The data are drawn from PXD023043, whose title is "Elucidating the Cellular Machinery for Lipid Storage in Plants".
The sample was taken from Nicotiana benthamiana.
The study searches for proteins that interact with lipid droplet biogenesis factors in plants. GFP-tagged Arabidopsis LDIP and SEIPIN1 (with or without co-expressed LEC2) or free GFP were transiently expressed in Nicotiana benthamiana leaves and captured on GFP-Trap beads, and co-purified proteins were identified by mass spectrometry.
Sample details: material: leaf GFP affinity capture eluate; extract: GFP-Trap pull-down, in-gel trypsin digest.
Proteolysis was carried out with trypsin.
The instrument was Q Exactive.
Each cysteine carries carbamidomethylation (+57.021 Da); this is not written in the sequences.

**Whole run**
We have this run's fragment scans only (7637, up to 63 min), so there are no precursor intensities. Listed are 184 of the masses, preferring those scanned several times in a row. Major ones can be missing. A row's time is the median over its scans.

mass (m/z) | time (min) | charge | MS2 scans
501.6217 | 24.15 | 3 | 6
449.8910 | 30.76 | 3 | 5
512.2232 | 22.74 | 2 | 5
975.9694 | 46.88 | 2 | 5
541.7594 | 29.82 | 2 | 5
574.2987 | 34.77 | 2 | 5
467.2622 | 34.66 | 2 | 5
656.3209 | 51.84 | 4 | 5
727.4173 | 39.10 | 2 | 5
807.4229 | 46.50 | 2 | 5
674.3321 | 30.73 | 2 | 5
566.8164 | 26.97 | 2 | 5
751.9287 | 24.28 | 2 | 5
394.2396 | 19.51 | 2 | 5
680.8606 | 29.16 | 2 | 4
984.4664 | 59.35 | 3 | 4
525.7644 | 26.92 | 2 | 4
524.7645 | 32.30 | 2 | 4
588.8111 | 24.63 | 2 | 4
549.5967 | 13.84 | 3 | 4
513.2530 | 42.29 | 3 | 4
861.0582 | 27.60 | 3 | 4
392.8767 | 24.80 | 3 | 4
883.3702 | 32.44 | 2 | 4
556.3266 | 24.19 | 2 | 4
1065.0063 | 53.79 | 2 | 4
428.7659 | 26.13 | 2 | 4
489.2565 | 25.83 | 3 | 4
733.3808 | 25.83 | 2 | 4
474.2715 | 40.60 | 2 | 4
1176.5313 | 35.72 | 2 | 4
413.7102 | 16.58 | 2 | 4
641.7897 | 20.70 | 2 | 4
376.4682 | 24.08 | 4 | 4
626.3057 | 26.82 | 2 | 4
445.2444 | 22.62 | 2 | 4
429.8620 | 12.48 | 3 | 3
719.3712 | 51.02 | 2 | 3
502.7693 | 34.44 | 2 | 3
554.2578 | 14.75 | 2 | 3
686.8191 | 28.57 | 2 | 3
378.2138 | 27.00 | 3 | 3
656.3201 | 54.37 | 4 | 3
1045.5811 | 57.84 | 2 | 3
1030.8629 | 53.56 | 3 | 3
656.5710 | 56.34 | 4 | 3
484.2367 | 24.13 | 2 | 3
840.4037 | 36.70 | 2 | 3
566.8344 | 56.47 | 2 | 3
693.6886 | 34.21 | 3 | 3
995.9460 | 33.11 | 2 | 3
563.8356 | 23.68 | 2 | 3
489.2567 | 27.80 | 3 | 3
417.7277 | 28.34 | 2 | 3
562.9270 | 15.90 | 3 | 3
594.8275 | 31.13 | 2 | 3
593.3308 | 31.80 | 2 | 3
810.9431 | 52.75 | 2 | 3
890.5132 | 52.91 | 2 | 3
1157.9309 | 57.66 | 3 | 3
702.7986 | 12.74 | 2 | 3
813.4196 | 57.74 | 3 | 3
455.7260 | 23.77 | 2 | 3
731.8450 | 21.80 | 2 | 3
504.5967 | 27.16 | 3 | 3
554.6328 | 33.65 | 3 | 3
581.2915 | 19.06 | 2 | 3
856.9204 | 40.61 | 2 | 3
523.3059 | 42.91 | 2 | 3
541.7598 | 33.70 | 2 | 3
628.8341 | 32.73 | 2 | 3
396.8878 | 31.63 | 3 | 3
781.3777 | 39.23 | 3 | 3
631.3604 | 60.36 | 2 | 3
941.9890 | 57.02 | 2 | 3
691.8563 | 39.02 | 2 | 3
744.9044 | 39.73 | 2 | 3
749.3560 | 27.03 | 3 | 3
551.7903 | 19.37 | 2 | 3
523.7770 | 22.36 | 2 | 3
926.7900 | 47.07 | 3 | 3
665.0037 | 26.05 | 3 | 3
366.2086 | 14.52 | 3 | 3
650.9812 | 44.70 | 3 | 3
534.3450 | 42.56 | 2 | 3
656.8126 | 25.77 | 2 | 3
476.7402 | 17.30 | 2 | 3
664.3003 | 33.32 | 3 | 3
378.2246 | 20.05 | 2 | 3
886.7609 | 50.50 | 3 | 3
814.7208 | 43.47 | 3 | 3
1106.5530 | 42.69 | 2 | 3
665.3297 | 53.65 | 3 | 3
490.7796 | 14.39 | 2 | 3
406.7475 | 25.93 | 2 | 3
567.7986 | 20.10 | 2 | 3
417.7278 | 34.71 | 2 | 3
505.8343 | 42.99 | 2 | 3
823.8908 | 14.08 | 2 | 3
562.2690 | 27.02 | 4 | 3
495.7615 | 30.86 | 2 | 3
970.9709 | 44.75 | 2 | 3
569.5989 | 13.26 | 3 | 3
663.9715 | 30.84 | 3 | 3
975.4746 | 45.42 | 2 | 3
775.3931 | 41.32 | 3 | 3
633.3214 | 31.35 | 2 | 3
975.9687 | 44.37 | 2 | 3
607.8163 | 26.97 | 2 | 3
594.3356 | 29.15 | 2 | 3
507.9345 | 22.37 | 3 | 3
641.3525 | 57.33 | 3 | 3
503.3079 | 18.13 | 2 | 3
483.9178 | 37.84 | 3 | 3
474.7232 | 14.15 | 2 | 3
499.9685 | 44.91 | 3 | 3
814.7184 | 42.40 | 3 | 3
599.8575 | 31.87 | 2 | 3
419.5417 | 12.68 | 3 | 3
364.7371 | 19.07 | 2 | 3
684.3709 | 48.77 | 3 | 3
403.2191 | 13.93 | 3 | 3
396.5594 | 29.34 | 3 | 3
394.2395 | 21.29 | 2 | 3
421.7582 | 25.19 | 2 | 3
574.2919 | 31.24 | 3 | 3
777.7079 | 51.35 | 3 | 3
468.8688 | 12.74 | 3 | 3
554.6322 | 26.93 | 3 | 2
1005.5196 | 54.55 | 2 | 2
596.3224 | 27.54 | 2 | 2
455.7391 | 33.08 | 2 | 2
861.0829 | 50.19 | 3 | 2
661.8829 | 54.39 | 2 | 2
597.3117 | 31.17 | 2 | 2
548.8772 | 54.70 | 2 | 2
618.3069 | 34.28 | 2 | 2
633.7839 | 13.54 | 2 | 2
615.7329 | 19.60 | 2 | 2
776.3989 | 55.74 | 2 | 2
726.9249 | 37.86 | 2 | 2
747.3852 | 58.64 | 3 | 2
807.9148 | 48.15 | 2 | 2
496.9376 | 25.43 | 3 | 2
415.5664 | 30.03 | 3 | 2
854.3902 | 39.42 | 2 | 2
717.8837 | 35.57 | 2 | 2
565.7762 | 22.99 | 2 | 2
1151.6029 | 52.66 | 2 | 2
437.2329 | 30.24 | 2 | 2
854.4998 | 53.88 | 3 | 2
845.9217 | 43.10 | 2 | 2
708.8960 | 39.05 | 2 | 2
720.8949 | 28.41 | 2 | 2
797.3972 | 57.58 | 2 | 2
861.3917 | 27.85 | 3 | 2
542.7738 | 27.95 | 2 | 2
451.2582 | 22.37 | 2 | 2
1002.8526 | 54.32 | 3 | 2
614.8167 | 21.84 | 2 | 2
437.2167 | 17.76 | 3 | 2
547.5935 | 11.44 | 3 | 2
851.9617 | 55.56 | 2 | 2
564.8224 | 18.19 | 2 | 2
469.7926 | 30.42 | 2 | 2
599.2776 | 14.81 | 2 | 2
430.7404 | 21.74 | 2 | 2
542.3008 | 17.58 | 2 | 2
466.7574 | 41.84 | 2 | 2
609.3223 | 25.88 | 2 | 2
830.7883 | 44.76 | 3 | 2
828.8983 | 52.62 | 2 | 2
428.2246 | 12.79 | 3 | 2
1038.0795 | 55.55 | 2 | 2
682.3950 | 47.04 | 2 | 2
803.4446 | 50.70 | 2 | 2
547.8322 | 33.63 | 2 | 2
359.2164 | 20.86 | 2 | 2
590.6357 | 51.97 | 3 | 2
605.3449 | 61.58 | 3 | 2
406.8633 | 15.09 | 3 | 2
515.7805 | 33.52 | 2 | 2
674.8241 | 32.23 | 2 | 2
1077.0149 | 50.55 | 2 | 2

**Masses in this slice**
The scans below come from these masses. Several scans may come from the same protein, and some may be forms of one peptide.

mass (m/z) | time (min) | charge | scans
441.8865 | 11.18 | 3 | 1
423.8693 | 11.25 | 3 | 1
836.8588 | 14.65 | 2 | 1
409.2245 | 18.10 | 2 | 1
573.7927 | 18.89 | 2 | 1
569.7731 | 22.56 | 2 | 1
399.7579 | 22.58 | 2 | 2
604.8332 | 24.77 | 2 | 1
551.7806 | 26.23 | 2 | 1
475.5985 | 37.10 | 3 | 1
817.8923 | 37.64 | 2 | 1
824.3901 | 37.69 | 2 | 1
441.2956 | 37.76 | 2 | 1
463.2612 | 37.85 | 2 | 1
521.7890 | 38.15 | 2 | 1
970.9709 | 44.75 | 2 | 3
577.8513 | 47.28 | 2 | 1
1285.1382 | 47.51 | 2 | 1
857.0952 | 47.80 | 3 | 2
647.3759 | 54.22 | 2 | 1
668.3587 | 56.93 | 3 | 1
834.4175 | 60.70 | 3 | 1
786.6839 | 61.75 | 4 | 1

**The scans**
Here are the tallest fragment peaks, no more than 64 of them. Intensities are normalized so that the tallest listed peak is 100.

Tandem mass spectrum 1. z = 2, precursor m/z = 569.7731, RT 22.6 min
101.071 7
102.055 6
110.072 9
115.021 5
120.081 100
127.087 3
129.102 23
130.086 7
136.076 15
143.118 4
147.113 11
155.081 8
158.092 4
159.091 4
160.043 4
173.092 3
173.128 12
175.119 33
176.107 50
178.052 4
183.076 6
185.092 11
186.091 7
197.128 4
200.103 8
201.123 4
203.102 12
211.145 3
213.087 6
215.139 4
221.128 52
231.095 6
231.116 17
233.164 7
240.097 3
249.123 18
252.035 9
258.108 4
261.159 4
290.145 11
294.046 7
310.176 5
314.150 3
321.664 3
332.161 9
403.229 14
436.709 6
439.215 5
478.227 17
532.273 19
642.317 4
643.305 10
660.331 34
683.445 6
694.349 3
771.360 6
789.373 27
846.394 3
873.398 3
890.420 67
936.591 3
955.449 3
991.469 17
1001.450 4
Best match: FTTEQEIDR
Confidence: very high
Identified fragments: 175.12 y1, 290.15 y2, 403.23 y3, 532.27 y4, 660.33 y5, 789.37 y6, 890.42 y7, 991.47 y8, 249.12 b2, 158.09 y1-NH3, 642.32 y5-H2O, 643.31 y5-NH3, 321.66 y5-H2O²⁺, 771.36 y6-H2O, 873.40 y7-NH3, 436.71 y7-H2O²⁺, 231.12 b2-H2O, 332.16 b3-H2O, 221.13 a2, 185.09 int TT-H2O, 203.10 int TT, 213.09 int TE-H2O, 231.10 int TE, 240.10 int EQ-H2O, 258.11 int EQ, 101.07 Imm-Q, 102.06 Imm-E, 120.08 Imm-F

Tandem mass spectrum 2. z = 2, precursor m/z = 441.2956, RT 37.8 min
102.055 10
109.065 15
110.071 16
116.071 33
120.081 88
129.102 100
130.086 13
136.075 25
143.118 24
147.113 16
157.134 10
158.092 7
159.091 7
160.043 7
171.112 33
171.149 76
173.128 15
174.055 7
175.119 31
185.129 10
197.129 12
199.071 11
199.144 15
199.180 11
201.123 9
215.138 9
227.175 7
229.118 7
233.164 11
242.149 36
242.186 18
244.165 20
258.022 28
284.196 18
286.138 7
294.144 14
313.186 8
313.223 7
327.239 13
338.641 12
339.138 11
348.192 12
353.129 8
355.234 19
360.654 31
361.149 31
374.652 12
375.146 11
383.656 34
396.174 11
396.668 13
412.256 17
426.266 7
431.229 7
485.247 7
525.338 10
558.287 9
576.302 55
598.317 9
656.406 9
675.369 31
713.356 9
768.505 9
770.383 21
Best match: IGLAVALKP
Confidence: high
Identified fragments: 116.07 y1, 244.17 y2, 171.11 b2, 284.20 b3, 355.23 b4, 525.34 b6, 143.12 a2, 327.24 a4

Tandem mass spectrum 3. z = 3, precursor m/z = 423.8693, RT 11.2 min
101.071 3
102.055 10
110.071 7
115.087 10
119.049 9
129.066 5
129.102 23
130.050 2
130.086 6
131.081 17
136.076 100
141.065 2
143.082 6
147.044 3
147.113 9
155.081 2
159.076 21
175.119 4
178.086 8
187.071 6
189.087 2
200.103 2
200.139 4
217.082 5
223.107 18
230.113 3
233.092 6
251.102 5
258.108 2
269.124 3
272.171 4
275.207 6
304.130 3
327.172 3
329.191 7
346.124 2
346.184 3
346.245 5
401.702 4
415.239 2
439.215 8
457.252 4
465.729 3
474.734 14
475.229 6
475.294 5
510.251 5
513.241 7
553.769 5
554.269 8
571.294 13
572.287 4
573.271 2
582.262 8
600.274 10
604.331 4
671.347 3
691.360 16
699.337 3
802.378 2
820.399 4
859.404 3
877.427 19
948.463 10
Best match: YSAAGESEEAKK
Confidence: very high
Identified fragments: 147.11 y1, 275.21 y2, 346.25 y3, 604.33 y5, 691.36 y6, 346.18 y6²⁺, 820.40 y7, 877.43 y8, 439.22 y8²⁺, 948.46 y9, 474.73 y9²⁺, 510.25 y10²⁺, 553.77 y11²⁺, 251.10 b2, 129.10 y1-H2O, 130.09 y1-NH3, 401.70 y7-H2O²⁺, 465.73 y9-H2O²⁺, 233.09 b2-H2O, 304.13 b3-H2O, 223.11 a2, 101.07 int AG-CO, 115.09 int AA-CO, 129.07 int AG, 131.08 int SA-CO, 141.07 int SA-H2O, 143.08 int AA, 159.08 int SA, 187.07 int GE, 189.09 int ES-CO, 200.10 int AAG, 200.14 int AK, 217.08 int ES, 230.11 int SAA, 258.11 int AGE, 346.12 int ESE, 102.06 Imm-E, 136.08 Imm-Y

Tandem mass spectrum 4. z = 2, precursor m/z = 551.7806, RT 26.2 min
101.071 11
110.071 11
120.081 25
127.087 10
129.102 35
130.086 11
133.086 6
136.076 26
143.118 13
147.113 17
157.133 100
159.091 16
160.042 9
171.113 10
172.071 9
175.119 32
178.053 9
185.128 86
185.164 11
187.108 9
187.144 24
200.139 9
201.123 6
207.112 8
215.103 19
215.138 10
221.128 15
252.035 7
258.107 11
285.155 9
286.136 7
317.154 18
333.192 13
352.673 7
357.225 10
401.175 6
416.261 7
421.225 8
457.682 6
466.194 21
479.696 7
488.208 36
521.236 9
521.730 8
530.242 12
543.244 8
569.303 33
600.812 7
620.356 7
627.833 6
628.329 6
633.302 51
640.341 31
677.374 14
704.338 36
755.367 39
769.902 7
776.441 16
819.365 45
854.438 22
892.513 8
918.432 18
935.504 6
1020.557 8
Best match: ALVDAPDM[+15.9949]VR
Confidence: very high
Identified fragments: 175.12 y1, 421.23 y3, 633.30 y5, 317.15 y5²⁺, 704.34 y6, 352.67 y6²⁺, 819.37 y7, 918.43 y8, 185.13 b2, 357.23 y3-CH4SO, 569.30 y5-CH4SO, 285.16 y5-CH4SO²⁺, 640.34 y6-CH4SO, 755.37 y7-CH4SO, 854.44 y8-CH4SO, 157.13 a2

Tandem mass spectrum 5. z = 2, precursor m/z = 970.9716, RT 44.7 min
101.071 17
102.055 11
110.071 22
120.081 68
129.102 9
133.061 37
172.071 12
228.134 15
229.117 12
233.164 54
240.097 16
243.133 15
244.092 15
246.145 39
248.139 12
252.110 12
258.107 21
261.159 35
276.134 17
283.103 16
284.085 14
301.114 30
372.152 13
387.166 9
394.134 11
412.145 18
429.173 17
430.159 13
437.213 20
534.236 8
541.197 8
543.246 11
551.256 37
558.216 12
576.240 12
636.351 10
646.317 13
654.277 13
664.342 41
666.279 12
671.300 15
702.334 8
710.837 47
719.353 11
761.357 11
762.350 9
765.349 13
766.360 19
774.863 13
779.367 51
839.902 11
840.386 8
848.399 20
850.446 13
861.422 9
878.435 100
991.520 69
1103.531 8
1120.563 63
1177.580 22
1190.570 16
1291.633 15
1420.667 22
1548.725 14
Best match: not identified

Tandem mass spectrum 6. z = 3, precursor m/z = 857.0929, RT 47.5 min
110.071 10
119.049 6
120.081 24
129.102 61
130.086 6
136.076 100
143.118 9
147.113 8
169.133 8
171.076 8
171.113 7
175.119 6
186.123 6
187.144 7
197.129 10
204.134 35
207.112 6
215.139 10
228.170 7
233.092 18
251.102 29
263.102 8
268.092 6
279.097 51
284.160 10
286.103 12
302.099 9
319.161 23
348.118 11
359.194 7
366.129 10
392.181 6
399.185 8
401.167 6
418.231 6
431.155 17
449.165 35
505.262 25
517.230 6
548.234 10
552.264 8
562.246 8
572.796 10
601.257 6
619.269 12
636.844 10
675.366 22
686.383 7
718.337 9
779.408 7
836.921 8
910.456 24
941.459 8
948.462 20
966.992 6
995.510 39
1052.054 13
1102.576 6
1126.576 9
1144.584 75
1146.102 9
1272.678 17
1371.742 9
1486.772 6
Best match: YDSTLGIFDADVKPVGTDGISVDGK
Confidence: very high
Identified fragments: 147.11 y1, 204.13 y2, 319.16 y3, 418.23 y4, 505.26 y5, 675.37 y7, 948.46 y10, 1144.58 y12, 572.80 y12²⁺, 1272.68 y13, 636.84 y13²⁺, 1371.74 y14, 686.38 y14²⁺, 1486.77 y15, 779.41 y16²⁺, 836.92 y17²⁺, 910.46 y18²⁺, 966.99 y19²⁺, 995.51 y20²⁺, 1052.05 y21²⁺, 1102.58 y22²⁺, 279.10 b2, 366.13 b3, 129.10 y1-H2O, 130.09 y1-NH3, 186.12 y2-H2O, 1126.58 y12-H2O, 348.12 b3-H2O, 449.17 b4-H2O, 562.25 b5-H2O, 619.27 b6-H2O, 251.10 a2, 143.12 int LG-CO, 169.13 int PV-CO, 171.11 int LG, 187.14 int TL-CO, 197.13 int PV, 215.14 int TL, 228.17 int VK, 263.10 int FD, 302.10 int DAD, 359.19 int STLG, 401.17 int DADV, 120.08 Imm-F, 136.08 Imm-Y

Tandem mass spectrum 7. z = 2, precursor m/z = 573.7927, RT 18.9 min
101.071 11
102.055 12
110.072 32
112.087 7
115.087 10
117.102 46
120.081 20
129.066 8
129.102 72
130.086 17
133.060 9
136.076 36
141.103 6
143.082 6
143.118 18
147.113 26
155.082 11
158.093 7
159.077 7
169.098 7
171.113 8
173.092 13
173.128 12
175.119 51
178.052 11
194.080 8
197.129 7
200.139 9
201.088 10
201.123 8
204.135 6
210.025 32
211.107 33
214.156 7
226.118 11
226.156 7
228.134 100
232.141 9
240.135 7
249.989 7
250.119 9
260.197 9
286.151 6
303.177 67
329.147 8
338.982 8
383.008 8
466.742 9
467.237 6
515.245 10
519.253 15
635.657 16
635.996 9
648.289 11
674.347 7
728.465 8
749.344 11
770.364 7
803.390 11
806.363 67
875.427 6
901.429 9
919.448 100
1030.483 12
Best match: VQLGTETDQR
Confidence: very high
Identified fragments: 175.12 y1, 303.18 y2, 519.25 y4, 648.29 y5, 749.34 y6, 806.36 y7, 919.45 y8, 228.13 b2, 158.09 y1-NH3, 286.15 y2-NH3, 901.43 y8-H2O, 1030.48 y9-NH3, 211.11 b2-NH3, 200.14 a2, 143.12 int LG-CO, 159.08 int GT, 171.11 int LG, 101.07 Imm-Q, 102.06 Imm-E, 112.09 Imm-R-NH3

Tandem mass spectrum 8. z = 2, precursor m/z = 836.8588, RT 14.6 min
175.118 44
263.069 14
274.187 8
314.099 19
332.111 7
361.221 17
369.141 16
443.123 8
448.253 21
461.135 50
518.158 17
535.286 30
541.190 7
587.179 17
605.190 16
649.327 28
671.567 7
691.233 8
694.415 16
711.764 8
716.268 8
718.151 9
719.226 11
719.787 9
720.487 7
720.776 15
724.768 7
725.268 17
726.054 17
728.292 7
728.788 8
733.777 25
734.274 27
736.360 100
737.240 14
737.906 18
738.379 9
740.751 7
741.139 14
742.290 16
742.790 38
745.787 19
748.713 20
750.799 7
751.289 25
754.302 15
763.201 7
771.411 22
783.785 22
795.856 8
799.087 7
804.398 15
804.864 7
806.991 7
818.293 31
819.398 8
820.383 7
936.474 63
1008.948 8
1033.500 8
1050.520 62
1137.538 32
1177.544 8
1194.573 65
Best match: ESDM[+15.9949]GSNVTSNSSSVR
Confidence: very high
Identified fragments: 175.12 y1, 274.19 y2, 361.22 y3, 448.25 y4, 535.29 y5, 649.33 y6, 736.36 y7, 936.47 y9, 1050.52 y10, 1137.54 y11, 1194.57 y12, 332.11 b3, 737.24 b7, 819.40 y8-H2O, 820.38 y8-NH3, 1033.50 y10-NH3, 1177.54 y12-NH3, 314.10 b3-H2O, 461.14 b4-H2O, 518.16 b5-H2O, 605.19 b6-H2O, 719.23 b7-H2O, 818.29 b8-H2O, 804.86 prec-CH4SO²⁺, 263.07 int DM[+15.9949]

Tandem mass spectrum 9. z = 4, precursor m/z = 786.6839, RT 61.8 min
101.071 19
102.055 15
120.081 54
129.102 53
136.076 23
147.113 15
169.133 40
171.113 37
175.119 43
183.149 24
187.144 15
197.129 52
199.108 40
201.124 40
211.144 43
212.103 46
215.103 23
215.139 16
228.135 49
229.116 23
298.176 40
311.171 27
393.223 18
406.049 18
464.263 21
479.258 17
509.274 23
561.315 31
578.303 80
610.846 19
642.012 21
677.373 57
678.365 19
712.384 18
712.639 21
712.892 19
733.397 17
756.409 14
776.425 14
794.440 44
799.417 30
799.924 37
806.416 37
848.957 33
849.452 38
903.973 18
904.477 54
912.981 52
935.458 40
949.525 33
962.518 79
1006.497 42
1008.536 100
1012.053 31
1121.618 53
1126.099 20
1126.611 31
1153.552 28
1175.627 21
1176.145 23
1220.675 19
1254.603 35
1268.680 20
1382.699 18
Best match: VPTPNVSVVDLVVQVSKKTFAEEVNAAFR
Confidence: very high
Identified fragments: 175.12 y1, 393.22 y3, 464.26 y4, 578.30 y5, 677.37 y6, 806.42 y7, 935.46 y8, 1006.50 y9, 1153.55 y10, 1254.60 y11, 1382.70 y12, 799.42 y14²⁺, 848.96 y15²⁺, 912.98 y16²⁺, 962.52 y17²⁺, 642.01 y17³⁺, 1012.05 y18²⁺, 1126.10 y20²⁺, 1175.63 y21²⁺, 1268.68 y23²⁺, 949.53 y26³⁺, 197.13 b2, 298.18 b3, 509.27 b5, 794.44 b8, 1008.54 b10, 1121.62 b11, 1220.68 b12, 903.97 y16-H2O²⁺, 904.48 y16-NH3²⁺, 776.43 b8-H2O, 169.13 a2, 171.11 int PT-CO, 199.11 int PT, 201.12 int DL-CO, 212.10 int PN, 215.10 int VD, 228.14 int VQ, 229.12 int DL, 311.17 int PNV, 101.07 Imm-Q, 102.06 Imm-E, 120.08 Imm-F, 799.92 y14²⁺ M+1, 849.45 y15²⁺ M+1, 1126.61 y20²⁺ M+1

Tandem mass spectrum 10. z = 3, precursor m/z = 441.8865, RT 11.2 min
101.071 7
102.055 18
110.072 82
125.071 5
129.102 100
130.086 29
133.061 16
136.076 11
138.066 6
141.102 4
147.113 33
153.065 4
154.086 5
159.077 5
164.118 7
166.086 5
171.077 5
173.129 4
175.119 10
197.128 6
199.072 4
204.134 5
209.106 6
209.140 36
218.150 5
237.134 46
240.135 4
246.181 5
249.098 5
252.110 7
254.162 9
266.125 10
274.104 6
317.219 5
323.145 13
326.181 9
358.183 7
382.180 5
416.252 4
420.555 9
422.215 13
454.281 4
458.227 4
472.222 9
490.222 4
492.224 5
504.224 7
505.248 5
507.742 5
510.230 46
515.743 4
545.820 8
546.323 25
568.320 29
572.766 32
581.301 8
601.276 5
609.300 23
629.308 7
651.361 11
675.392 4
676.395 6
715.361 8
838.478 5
Best match: HVTGDVM[+15.9949]GGHAVK
Confidence: very high
Identified fragments: 147.11 y1, 246.18 y2, 317.22 y3, 454.28 y4, 568.32 y6, 715.36 y7, 358.18 y7²⁺, 237.13 b2, 510.23 b5, 609.30 b6, 504.22 b10²⁺, 129.10 y1-H2O, 130.09 y1-NH3, 651.36 y7-CH4SO, 326.18 y7-CH4SO²⁺, 492.22 b5-H2O, 209.14 a2, 581.30 a6, 420.56 prec-CH4SO³⁺, 159.08 int TG, 252.11 int GGH, 266.13 int GHA, 274.10 int TGD, 323.15 int GGHA, 110.07 Imm-H

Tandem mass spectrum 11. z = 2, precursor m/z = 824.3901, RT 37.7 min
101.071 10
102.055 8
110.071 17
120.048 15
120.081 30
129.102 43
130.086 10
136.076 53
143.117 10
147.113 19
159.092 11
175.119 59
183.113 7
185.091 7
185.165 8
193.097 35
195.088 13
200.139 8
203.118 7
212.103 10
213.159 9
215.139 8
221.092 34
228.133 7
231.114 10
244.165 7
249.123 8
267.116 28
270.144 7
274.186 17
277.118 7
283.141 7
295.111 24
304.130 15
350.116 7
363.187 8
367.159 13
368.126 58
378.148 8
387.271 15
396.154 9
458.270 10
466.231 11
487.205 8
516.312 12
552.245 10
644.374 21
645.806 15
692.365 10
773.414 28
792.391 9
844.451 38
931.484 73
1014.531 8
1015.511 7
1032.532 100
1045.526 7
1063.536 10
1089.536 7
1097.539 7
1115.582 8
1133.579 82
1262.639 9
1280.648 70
Best match: VEEEEEDKEEKVR
Confidence: low
Identified fragments: 175.12 y1, 274.19 y2, 1032.53 y8, 645.81 y10²⁺, 487.21 b4, 1014.53 y8-H2O, 1015.51 y8-NH3, 102.06 Imm-E

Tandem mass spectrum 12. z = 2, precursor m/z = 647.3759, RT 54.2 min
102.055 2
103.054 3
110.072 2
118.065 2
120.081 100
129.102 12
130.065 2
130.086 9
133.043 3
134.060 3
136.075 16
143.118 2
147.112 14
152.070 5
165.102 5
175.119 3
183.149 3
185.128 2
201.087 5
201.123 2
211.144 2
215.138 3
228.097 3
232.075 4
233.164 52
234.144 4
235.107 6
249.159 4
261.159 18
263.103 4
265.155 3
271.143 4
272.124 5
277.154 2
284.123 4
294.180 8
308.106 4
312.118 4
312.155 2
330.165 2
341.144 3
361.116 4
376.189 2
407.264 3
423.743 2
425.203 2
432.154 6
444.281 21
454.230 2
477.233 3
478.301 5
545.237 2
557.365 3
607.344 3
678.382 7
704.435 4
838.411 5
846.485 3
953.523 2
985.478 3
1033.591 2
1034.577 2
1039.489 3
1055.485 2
Best match: IFDTLFIPLSK
Confidence: very high
Identified fragments: 147.11 y1, 234.14 y2, 444.28 y4, 557.37 y5, 704.44 y6, 1033.59 y9, 261.16 b2, 376.19 b3, 477.23 b4, 129.10 y1-H2O, 130.09 y1-NH3, 233.16 a2, 183.15 int IP-CO, 201.12 int LS, 211.14 int IP, 215.14 int TL, 235.11 int FD-CO, 263.10 int FD, 312.16 int DTL-H2O, 330.17 int DTL, 120.08 Imm-F

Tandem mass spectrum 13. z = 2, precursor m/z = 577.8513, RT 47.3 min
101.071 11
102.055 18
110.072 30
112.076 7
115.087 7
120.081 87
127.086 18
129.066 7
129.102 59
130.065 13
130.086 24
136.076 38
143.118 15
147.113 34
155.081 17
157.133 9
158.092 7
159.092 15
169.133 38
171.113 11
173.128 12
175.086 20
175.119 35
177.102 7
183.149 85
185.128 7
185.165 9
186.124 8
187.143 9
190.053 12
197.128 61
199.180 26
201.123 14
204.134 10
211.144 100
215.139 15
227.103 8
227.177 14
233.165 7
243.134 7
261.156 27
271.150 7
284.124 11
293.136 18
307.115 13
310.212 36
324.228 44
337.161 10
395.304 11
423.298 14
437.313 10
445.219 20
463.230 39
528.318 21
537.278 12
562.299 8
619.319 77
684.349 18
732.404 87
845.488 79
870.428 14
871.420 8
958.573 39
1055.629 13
Best match: VPIILGMGGIGK
Confidence: moderate
Identified fragments: 147.11 y1, 204.13 y2, 562.30 y6, 619.32 y7, 732.40 y8, 845.49 y9, 958.57 y10, 1055.63 y11, 528.32 y11²⁺, 197.13 b2, 310.21 b3, 423.30 b4, 129.10 y1-H2O, 130.09 y1-NH3, 186.12 y2-H2O, 169.13 a2, 395.30 a4, 324.23 int PII, 437.31 int PIIL

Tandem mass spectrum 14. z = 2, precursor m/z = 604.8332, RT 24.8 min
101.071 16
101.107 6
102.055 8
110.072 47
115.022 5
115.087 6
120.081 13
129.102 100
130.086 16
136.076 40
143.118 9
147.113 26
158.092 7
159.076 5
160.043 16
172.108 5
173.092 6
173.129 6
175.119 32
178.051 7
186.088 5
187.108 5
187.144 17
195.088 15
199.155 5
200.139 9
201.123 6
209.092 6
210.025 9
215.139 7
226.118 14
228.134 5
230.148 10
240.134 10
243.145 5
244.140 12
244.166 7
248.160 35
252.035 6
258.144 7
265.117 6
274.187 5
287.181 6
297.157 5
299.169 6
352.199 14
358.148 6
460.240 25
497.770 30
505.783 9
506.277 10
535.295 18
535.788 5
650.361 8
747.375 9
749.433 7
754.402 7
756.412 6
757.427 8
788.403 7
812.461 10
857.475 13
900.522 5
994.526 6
Best match: TLHGLQVPDTK
Confidence: very high
Identified fragments: 147.11 y1, 248.16 y2, 460.24 y4, 857.48 y8, 994.53 y9, 497.77 y9²⁺, 215.14 b2, 352.20 b3, 650.36 b6, 749.43 b7, 129.10 y1-H2O, 130.09 y1-NH3, 230.15 y2-H2O, 187.14 a2, 299.17 int GLQ, 101.07 Imm-Q, 101.11 Imm-K, 110.07 Imm-H

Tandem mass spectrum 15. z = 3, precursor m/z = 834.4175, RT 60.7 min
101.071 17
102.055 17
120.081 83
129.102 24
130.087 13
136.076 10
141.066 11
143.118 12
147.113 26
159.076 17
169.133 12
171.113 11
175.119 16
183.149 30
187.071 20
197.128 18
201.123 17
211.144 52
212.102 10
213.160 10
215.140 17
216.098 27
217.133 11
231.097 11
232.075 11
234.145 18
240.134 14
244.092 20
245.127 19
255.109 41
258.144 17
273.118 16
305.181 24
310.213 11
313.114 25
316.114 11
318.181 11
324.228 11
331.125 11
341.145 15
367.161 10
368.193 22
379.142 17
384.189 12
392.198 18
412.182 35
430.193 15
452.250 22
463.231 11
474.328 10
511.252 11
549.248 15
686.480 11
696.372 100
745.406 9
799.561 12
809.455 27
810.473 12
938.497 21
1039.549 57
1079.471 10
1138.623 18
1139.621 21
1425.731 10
Best match: no peptide assigned

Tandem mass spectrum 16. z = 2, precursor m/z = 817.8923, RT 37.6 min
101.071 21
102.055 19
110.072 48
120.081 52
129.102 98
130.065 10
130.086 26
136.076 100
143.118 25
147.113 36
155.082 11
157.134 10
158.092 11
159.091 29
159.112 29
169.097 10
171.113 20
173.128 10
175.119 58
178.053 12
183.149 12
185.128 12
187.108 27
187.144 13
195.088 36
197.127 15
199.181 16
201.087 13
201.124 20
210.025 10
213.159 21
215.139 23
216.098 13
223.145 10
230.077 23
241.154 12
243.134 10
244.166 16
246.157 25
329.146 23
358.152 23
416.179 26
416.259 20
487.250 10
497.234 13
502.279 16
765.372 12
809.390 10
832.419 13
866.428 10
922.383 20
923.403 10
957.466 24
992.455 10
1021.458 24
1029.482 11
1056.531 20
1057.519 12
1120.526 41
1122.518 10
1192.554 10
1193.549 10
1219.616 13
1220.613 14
Best match: SVNDVVVEVM[+15.9949]EGDAR
Confidence: very high
Identified fragments: 175.12 y1, 246.16 y2, 922.38 y8, 1021.46 y9, 1120.53 y10, 1219.62 y11, 187.11 b2, 416.18 b4, 158.09 y1-NH3, 957.47 y9-CH4SO, 1056.53 y10-CH4SO, 765.37 y14-H2O²⁺, 169.10 b2-H2O, 497.23 b5-H2O, 159.11 a2, 809.39 prec-NH3²⁺, 329.15 int VND, 102.06 Imm-E, 1220.61 y11 M+1

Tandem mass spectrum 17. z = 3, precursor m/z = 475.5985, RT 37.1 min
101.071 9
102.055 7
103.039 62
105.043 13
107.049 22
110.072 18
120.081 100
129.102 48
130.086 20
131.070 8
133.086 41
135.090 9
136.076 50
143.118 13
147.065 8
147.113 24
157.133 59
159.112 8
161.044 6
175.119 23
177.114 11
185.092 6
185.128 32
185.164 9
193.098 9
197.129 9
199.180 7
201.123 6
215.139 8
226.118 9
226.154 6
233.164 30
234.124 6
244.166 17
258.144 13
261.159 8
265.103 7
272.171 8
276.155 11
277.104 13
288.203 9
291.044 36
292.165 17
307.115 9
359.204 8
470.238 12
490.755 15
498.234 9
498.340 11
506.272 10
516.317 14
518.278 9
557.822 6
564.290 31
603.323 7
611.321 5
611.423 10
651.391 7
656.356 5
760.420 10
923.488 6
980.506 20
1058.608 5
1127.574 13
Best match: LAIFGYNKLEEK
Confidence: very high
Identified fragments: 147.11 y1, 276.16 y2, 518.28 y4, 760.42 y6, 923.49 y7, 980.51 y8, 490.76 y8²⁺, 1127.57 y9, 564.29 y9²⁺, 656.36 y11²⁺, 185.13 b2, 129.10 y1-H2O, 130.09 y1-NH3, 258.14 y2-H2O, 157.13 a2, 102.06 Imm-E, 120.08 Imm-F, 136.08 Imm-Y

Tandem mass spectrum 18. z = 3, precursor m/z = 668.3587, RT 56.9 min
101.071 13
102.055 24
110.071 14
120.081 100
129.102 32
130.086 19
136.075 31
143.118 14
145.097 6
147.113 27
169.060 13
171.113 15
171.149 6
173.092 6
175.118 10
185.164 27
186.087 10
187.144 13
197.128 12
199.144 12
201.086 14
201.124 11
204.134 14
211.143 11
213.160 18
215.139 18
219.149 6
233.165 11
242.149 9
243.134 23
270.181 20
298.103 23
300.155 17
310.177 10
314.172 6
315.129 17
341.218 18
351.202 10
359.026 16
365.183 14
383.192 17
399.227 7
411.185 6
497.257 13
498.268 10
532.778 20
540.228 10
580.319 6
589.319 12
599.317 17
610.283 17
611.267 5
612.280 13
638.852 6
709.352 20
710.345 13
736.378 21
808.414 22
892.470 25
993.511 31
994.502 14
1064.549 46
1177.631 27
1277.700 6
Best match: QGEIEAVVIATGVHTFFGK
Confidence: high
Not ruled out: QGELEAVVIATGVHTFFGK [very low]
The sequence fits with Ile and with Leu.
Identified fragments for the first candidate: 147.11 y1, 204.13 y2, 351.20 y3, 498.27 y4, 599.32 y5, 736.38 y6, 892.47 y8, 993.51 y9, 497.26 y9²⁺, 1064.55 y10, 532.78 y10²⁺, 1177.63 y11, 589.32 y11²⁺, 638.85 y12²⁺, 186.09 b2, 315.13 b3, 129.10 y1-H2O, 130.09 y1-NH3, 580.32 y11-H2O²⁺, 169.06 b2-NH3, 298.10 b3-NH3, 411.19 b4-NH3, 540.23 b5-NH3, 610.28 b6-H2O, 611.27 b6-NH3, 709.35 b7-H2O, 808.41 b8-H2O, 101.07 a1, 143.12 int AV-CO, 145.10 int AT-CO, 171.11 int AV, 171.15 int VV-CO, 173.09 int AT, 185.16 int VI-CO, 199.14 int VV, 201.09 int EA, 213.16 int VI, 215.14 int EI-CO, 243.13 int EI, 270.18 int AVV, 300.16 int GEI, 314.17 int IEA, 102.06 Imm-E, 110.07 Imm-H, 120.08 Imm-F

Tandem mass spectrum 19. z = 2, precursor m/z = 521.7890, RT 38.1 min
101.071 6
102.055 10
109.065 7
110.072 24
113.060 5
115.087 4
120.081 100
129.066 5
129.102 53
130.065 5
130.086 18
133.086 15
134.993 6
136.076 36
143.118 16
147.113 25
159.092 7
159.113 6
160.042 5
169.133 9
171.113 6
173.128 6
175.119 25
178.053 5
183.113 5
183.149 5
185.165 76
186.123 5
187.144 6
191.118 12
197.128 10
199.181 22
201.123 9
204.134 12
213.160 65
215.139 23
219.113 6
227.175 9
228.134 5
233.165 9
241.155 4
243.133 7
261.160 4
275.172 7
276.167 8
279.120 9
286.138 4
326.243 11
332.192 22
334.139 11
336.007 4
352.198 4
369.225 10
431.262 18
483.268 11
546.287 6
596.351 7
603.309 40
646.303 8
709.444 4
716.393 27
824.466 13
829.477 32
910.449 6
Best match: FADLLNPPR
Confidence: very high
Identified fragments: 175.12 y1, 369.23 y3, 483.27 y4, 596.35 y5, 824.47 y7, 219.11 b2, 334.14 b3, 352.20 y3-NH3, 191.12 a2, 120.08 Imm-F

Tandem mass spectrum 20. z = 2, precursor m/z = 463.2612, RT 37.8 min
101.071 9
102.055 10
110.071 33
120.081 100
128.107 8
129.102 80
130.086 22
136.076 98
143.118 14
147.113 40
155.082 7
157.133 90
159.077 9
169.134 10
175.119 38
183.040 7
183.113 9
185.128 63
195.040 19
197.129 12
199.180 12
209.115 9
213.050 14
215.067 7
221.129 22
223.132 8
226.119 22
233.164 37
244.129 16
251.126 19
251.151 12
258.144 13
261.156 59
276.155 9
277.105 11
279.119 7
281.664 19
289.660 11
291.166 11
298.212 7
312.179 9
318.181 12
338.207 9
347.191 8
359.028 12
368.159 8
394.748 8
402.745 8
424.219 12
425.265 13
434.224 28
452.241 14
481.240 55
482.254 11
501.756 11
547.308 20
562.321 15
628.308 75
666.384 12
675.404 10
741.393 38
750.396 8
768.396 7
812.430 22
Against scan 17, this peptide measures about 499.27 Da lighter. The peaks in common include that scan's b2 and y1. Shifted by that mass: scan 17's y6 to 261.16 (y2 here), y7 to 424.22 (y3 here), y8 to 481.24 (y4 here), y9 to 628.31 (y5 here).
Best match: LAIFGYNK
Confidence: very high
Identified fragments: 147.11 y1, 261.16 y2, 424.22 y3, 481.24 y4, 628.31 y5, 741.39 y6, 812.43 y7, 185.13 b2, 298.21 b3, 129.10 y1-H2O, 130.09 y1-NH3, 244.13 y2-NH3, 157.13 a2, 318.18 int IFG, 368.16 int FGY, 120.08 Imm-F, 136.08 Imm-Y

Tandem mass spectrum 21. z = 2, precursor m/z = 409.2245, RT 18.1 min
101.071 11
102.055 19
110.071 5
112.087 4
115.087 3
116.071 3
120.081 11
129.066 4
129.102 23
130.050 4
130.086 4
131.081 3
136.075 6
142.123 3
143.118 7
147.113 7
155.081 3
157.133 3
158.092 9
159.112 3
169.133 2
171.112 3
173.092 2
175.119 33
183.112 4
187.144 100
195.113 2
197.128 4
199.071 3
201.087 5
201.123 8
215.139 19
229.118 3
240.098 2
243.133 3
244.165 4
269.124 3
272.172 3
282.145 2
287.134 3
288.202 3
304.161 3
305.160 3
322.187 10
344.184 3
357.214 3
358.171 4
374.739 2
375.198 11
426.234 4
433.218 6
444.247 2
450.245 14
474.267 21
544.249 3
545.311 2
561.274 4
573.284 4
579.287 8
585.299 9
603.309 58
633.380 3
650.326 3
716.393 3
Best match: TLEVAER
Confidence: very high
Identified fragments: 175.12 y1, 304.16 y2, 375.20 y3, 474.27 y4, 603.31 y5, 716.39 y6, 215.14 b2, 344.18 b3, 158.09 y1-NH3, 287.13 y2-NH3, 358.17 y3-NH3, 585.30 y5-H2O, 197.13 b2-H2O, 187.14 a2, 143.12 int VA-CO, 171.11 int VA, 173.09 int AE-CO, 201.09 int AE, 201.12 int EV-CO, 229.12 int EV, 243.13 int LE, 102.06 Imm-E, 112.09 Imm-R-NH3

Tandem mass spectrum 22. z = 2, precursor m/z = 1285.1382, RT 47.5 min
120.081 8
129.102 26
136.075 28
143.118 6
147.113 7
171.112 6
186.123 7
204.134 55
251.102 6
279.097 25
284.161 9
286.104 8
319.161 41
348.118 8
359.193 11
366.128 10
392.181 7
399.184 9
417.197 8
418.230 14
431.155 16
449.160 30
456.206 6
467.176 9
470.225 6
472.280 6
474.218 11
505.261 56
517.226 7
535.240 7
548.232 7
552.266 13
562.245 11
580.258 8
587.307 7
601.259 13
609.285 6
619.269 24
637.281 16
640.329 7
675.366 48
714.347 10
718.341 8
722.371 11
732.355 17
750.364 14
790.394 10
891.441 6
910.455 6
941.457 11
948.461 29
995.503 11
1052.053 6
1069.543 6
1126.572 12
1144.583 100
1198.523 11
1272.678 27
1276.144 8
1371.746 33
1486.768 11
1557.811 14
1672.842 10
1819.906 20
The same neutral mass as scan 6, at another charge and at about the same time. Recurring here: that scan's y10, y12, y13, y14, y15, y18²⁺, y20²⁺ and y21²⁺.
Best match: YDSTLGIFDADVKPVGTDGISVDGK
Confidence: very high
Identified fragments: 147.11 y1, 204.13 y2, 319.16 y3, 418.23 y4, 505.26 y5, 675.37 y7, 790.39 y8, 891.44 y9, 948.46 y10, 1144.58 y12, 1272.68 y13, 1371.75 y14, 1486.77 y15, 1557.81 y16, 1672.84 y17, 1819.91 y18, 910.46 y18²⁺, 995.50 y20²⁺, 1052.05 y21²⁺, 279.10 b2, 366.13 b3, 467.18 b4, 580.26 b5, 637.28 b6, 750.36 b7, 1198.52 b11, 129.10 y1-H2O, 186.12 y2-H2O, 1126.57 y12-H2O, 348.12 b3-H2O, 562.25 b5-H2O, 619.27 b6-H2O, 732.36 b7-H2O, 251.10 a2, 552.27 a5, 609.29 a6, 722.37 a7, 143.12 int LG-CO, 171.11 int LG, 359.19 int STLG, 417.20 int DSTL, 470.23 int PVGTD, 120.08 Imm-F, 136.08 Imm-Y

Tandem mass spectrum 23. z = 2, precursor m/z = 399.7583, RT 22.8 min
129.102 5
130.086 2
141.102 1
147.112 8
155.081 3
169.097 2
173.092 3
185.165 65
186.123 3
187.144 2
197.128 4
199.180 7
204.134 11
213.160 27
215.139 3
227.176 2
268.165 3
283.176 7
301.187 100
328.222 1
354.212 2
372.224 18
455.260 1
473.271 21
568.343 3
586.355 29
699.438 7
Best match: VLITAPGK
Confidence: very high
Identified fragments: 147.11 y1, 204.13 y2, 301.19 y3, 372.22 y4, 473.27 y5, 586.36 y6, 699.44 y7, 213.16 b2, 129.10 y1-H2O, 130.09 y1-NH3, 186.12 y2-H2O, 283.18 y3-H2O, 354.21 y4-H2O, 455.26 y5-H2O, 568.34 y6-H2O, 185.17 a2, 141.10 int AP-CO, 155.08 int PG, 169.10 int AP, 173.09 int TA, 187.14 int IT-CO, 197.13 int IT-H2O, 199.18 int LI-CO, 215.14 int IT, 227.18 int LI, 328.22 int LIT

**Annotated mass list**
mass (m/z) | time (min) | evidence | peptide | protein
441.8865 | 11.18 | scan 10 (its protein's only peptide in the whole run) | HVTGDVM[+15.9949]GGHAVK | CathB (rests on one peptide)
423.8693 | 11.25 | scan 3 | YSAAGESEEAKK | Fructose-bisphosphate aldolase (A0A1U7WAF3)
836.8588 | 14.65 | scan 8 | ESDM[+15.9949]GSNVTSNSSSVR | CPX
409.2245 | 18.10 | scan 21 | TLEVAER | Fructose-bisphosphate aldolase (A0A1U7WAF3)
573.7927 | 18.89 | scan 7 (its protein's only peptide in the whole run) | VQLGTETDQR | Uncharacterized protein LOC104230825 (A0A1U7WQ11) (rests on one peptide)
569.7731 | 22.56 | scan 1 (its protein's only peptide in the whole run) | FTTEQEIDR | cysteine desulfurase (A0A1U7XKM0) (rests on one peptide)
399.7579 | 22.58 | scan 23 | VLITAPGK | GAPA
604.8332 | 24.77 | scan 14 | TLHGLQVPDTK | Plasma membrane ATPase (A0A1U7Y217)
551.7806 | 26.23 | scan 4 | ALVDAPDM[+15.9949]VR | 60S ribosomal protein L14-1 (A0A1U7UYX7)
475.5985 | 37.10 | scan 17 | LAIFGYNKLEEK | Plasma membrane ATPase (A0A1U7Y217)
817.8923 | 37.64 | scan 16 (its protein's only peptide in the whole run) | SVNDVVVEVM[+15.9949]EGDAR | Universal stress protein A-like protein (A0A1U7Y7A6) (rests on one peptide)
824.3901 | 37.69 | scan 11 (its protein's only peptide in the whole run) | VEEEEEDKEEKVR (uncertain) | F-box protein SKIP31-like isoform X1 (A0A1U7XXQ7), if the peptide is right (rests on one peptide)
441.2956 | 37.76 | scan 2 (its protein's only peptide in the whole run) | IGLAVALKP | Voltage-dependent anion-selective channel protein (A0A1U7WC16) (rests on one peptide)
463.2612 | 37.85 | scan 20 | LAIFGYNK | Plasma membrane ATPase (A0A1U7Y217)
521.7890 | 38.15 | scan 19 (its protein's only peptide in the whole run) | FADLLNPPR | NADPH--cytochrome P450 reductase (A0A1U7X310) (rests on one peptide)
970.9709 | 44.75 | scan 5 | no label | -
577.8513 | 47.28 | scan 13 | VPIILGMGGIGK (uncertain) | -
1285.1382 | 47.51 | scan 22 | YDSTLGIFDADVKPVGTDGISVDGK | GAPA
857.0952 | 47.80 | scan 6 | YDSTLGIFDADVKPVGTDGISVDGK | GAPA
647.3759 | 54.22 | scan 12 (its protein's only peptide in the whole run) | IFDTLFIPLSK | Protein LYK5 (A0A1S4CHL3) (rests on one peptide)
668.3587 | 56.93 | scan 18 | QGEIEAVVIATGVHTFFGK | Plasma membrane ATPase (A0A1U7Y217)
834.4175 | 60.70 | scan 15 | no label | -
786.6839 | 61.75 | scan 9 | VPTPNVSVVDLVVQVSKKTFAEEVNAAFR | GAPA

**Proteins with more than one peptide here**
- Scans 3 and 21: 2 peptides of Fructose-bisphosphate aldolase (LOC104224289, A0A1U7WAF3, Nicotiana sylvestris). These scans cover residues 236-242 and 375-386 of its 395 residues.
- Scans 6, 9, 22 and 23: 3 peptides of Glyceraldehyde-3-phosphate dehydrogenase A, chloroplastic (GAPA, P09043, Nicotiana tabacum). These scans cover residues 104-128, 175-182 and 291-319 of its 392 residues.
- Scans 14, 17, 18 and 20: 4 peptides of Plasma membrane ATPase (LOC104240200, A0A1U7Y217, Nicotiana sylvestris). These scans cover residues 46-57, 208-226 and 889-899 of its 956 residues.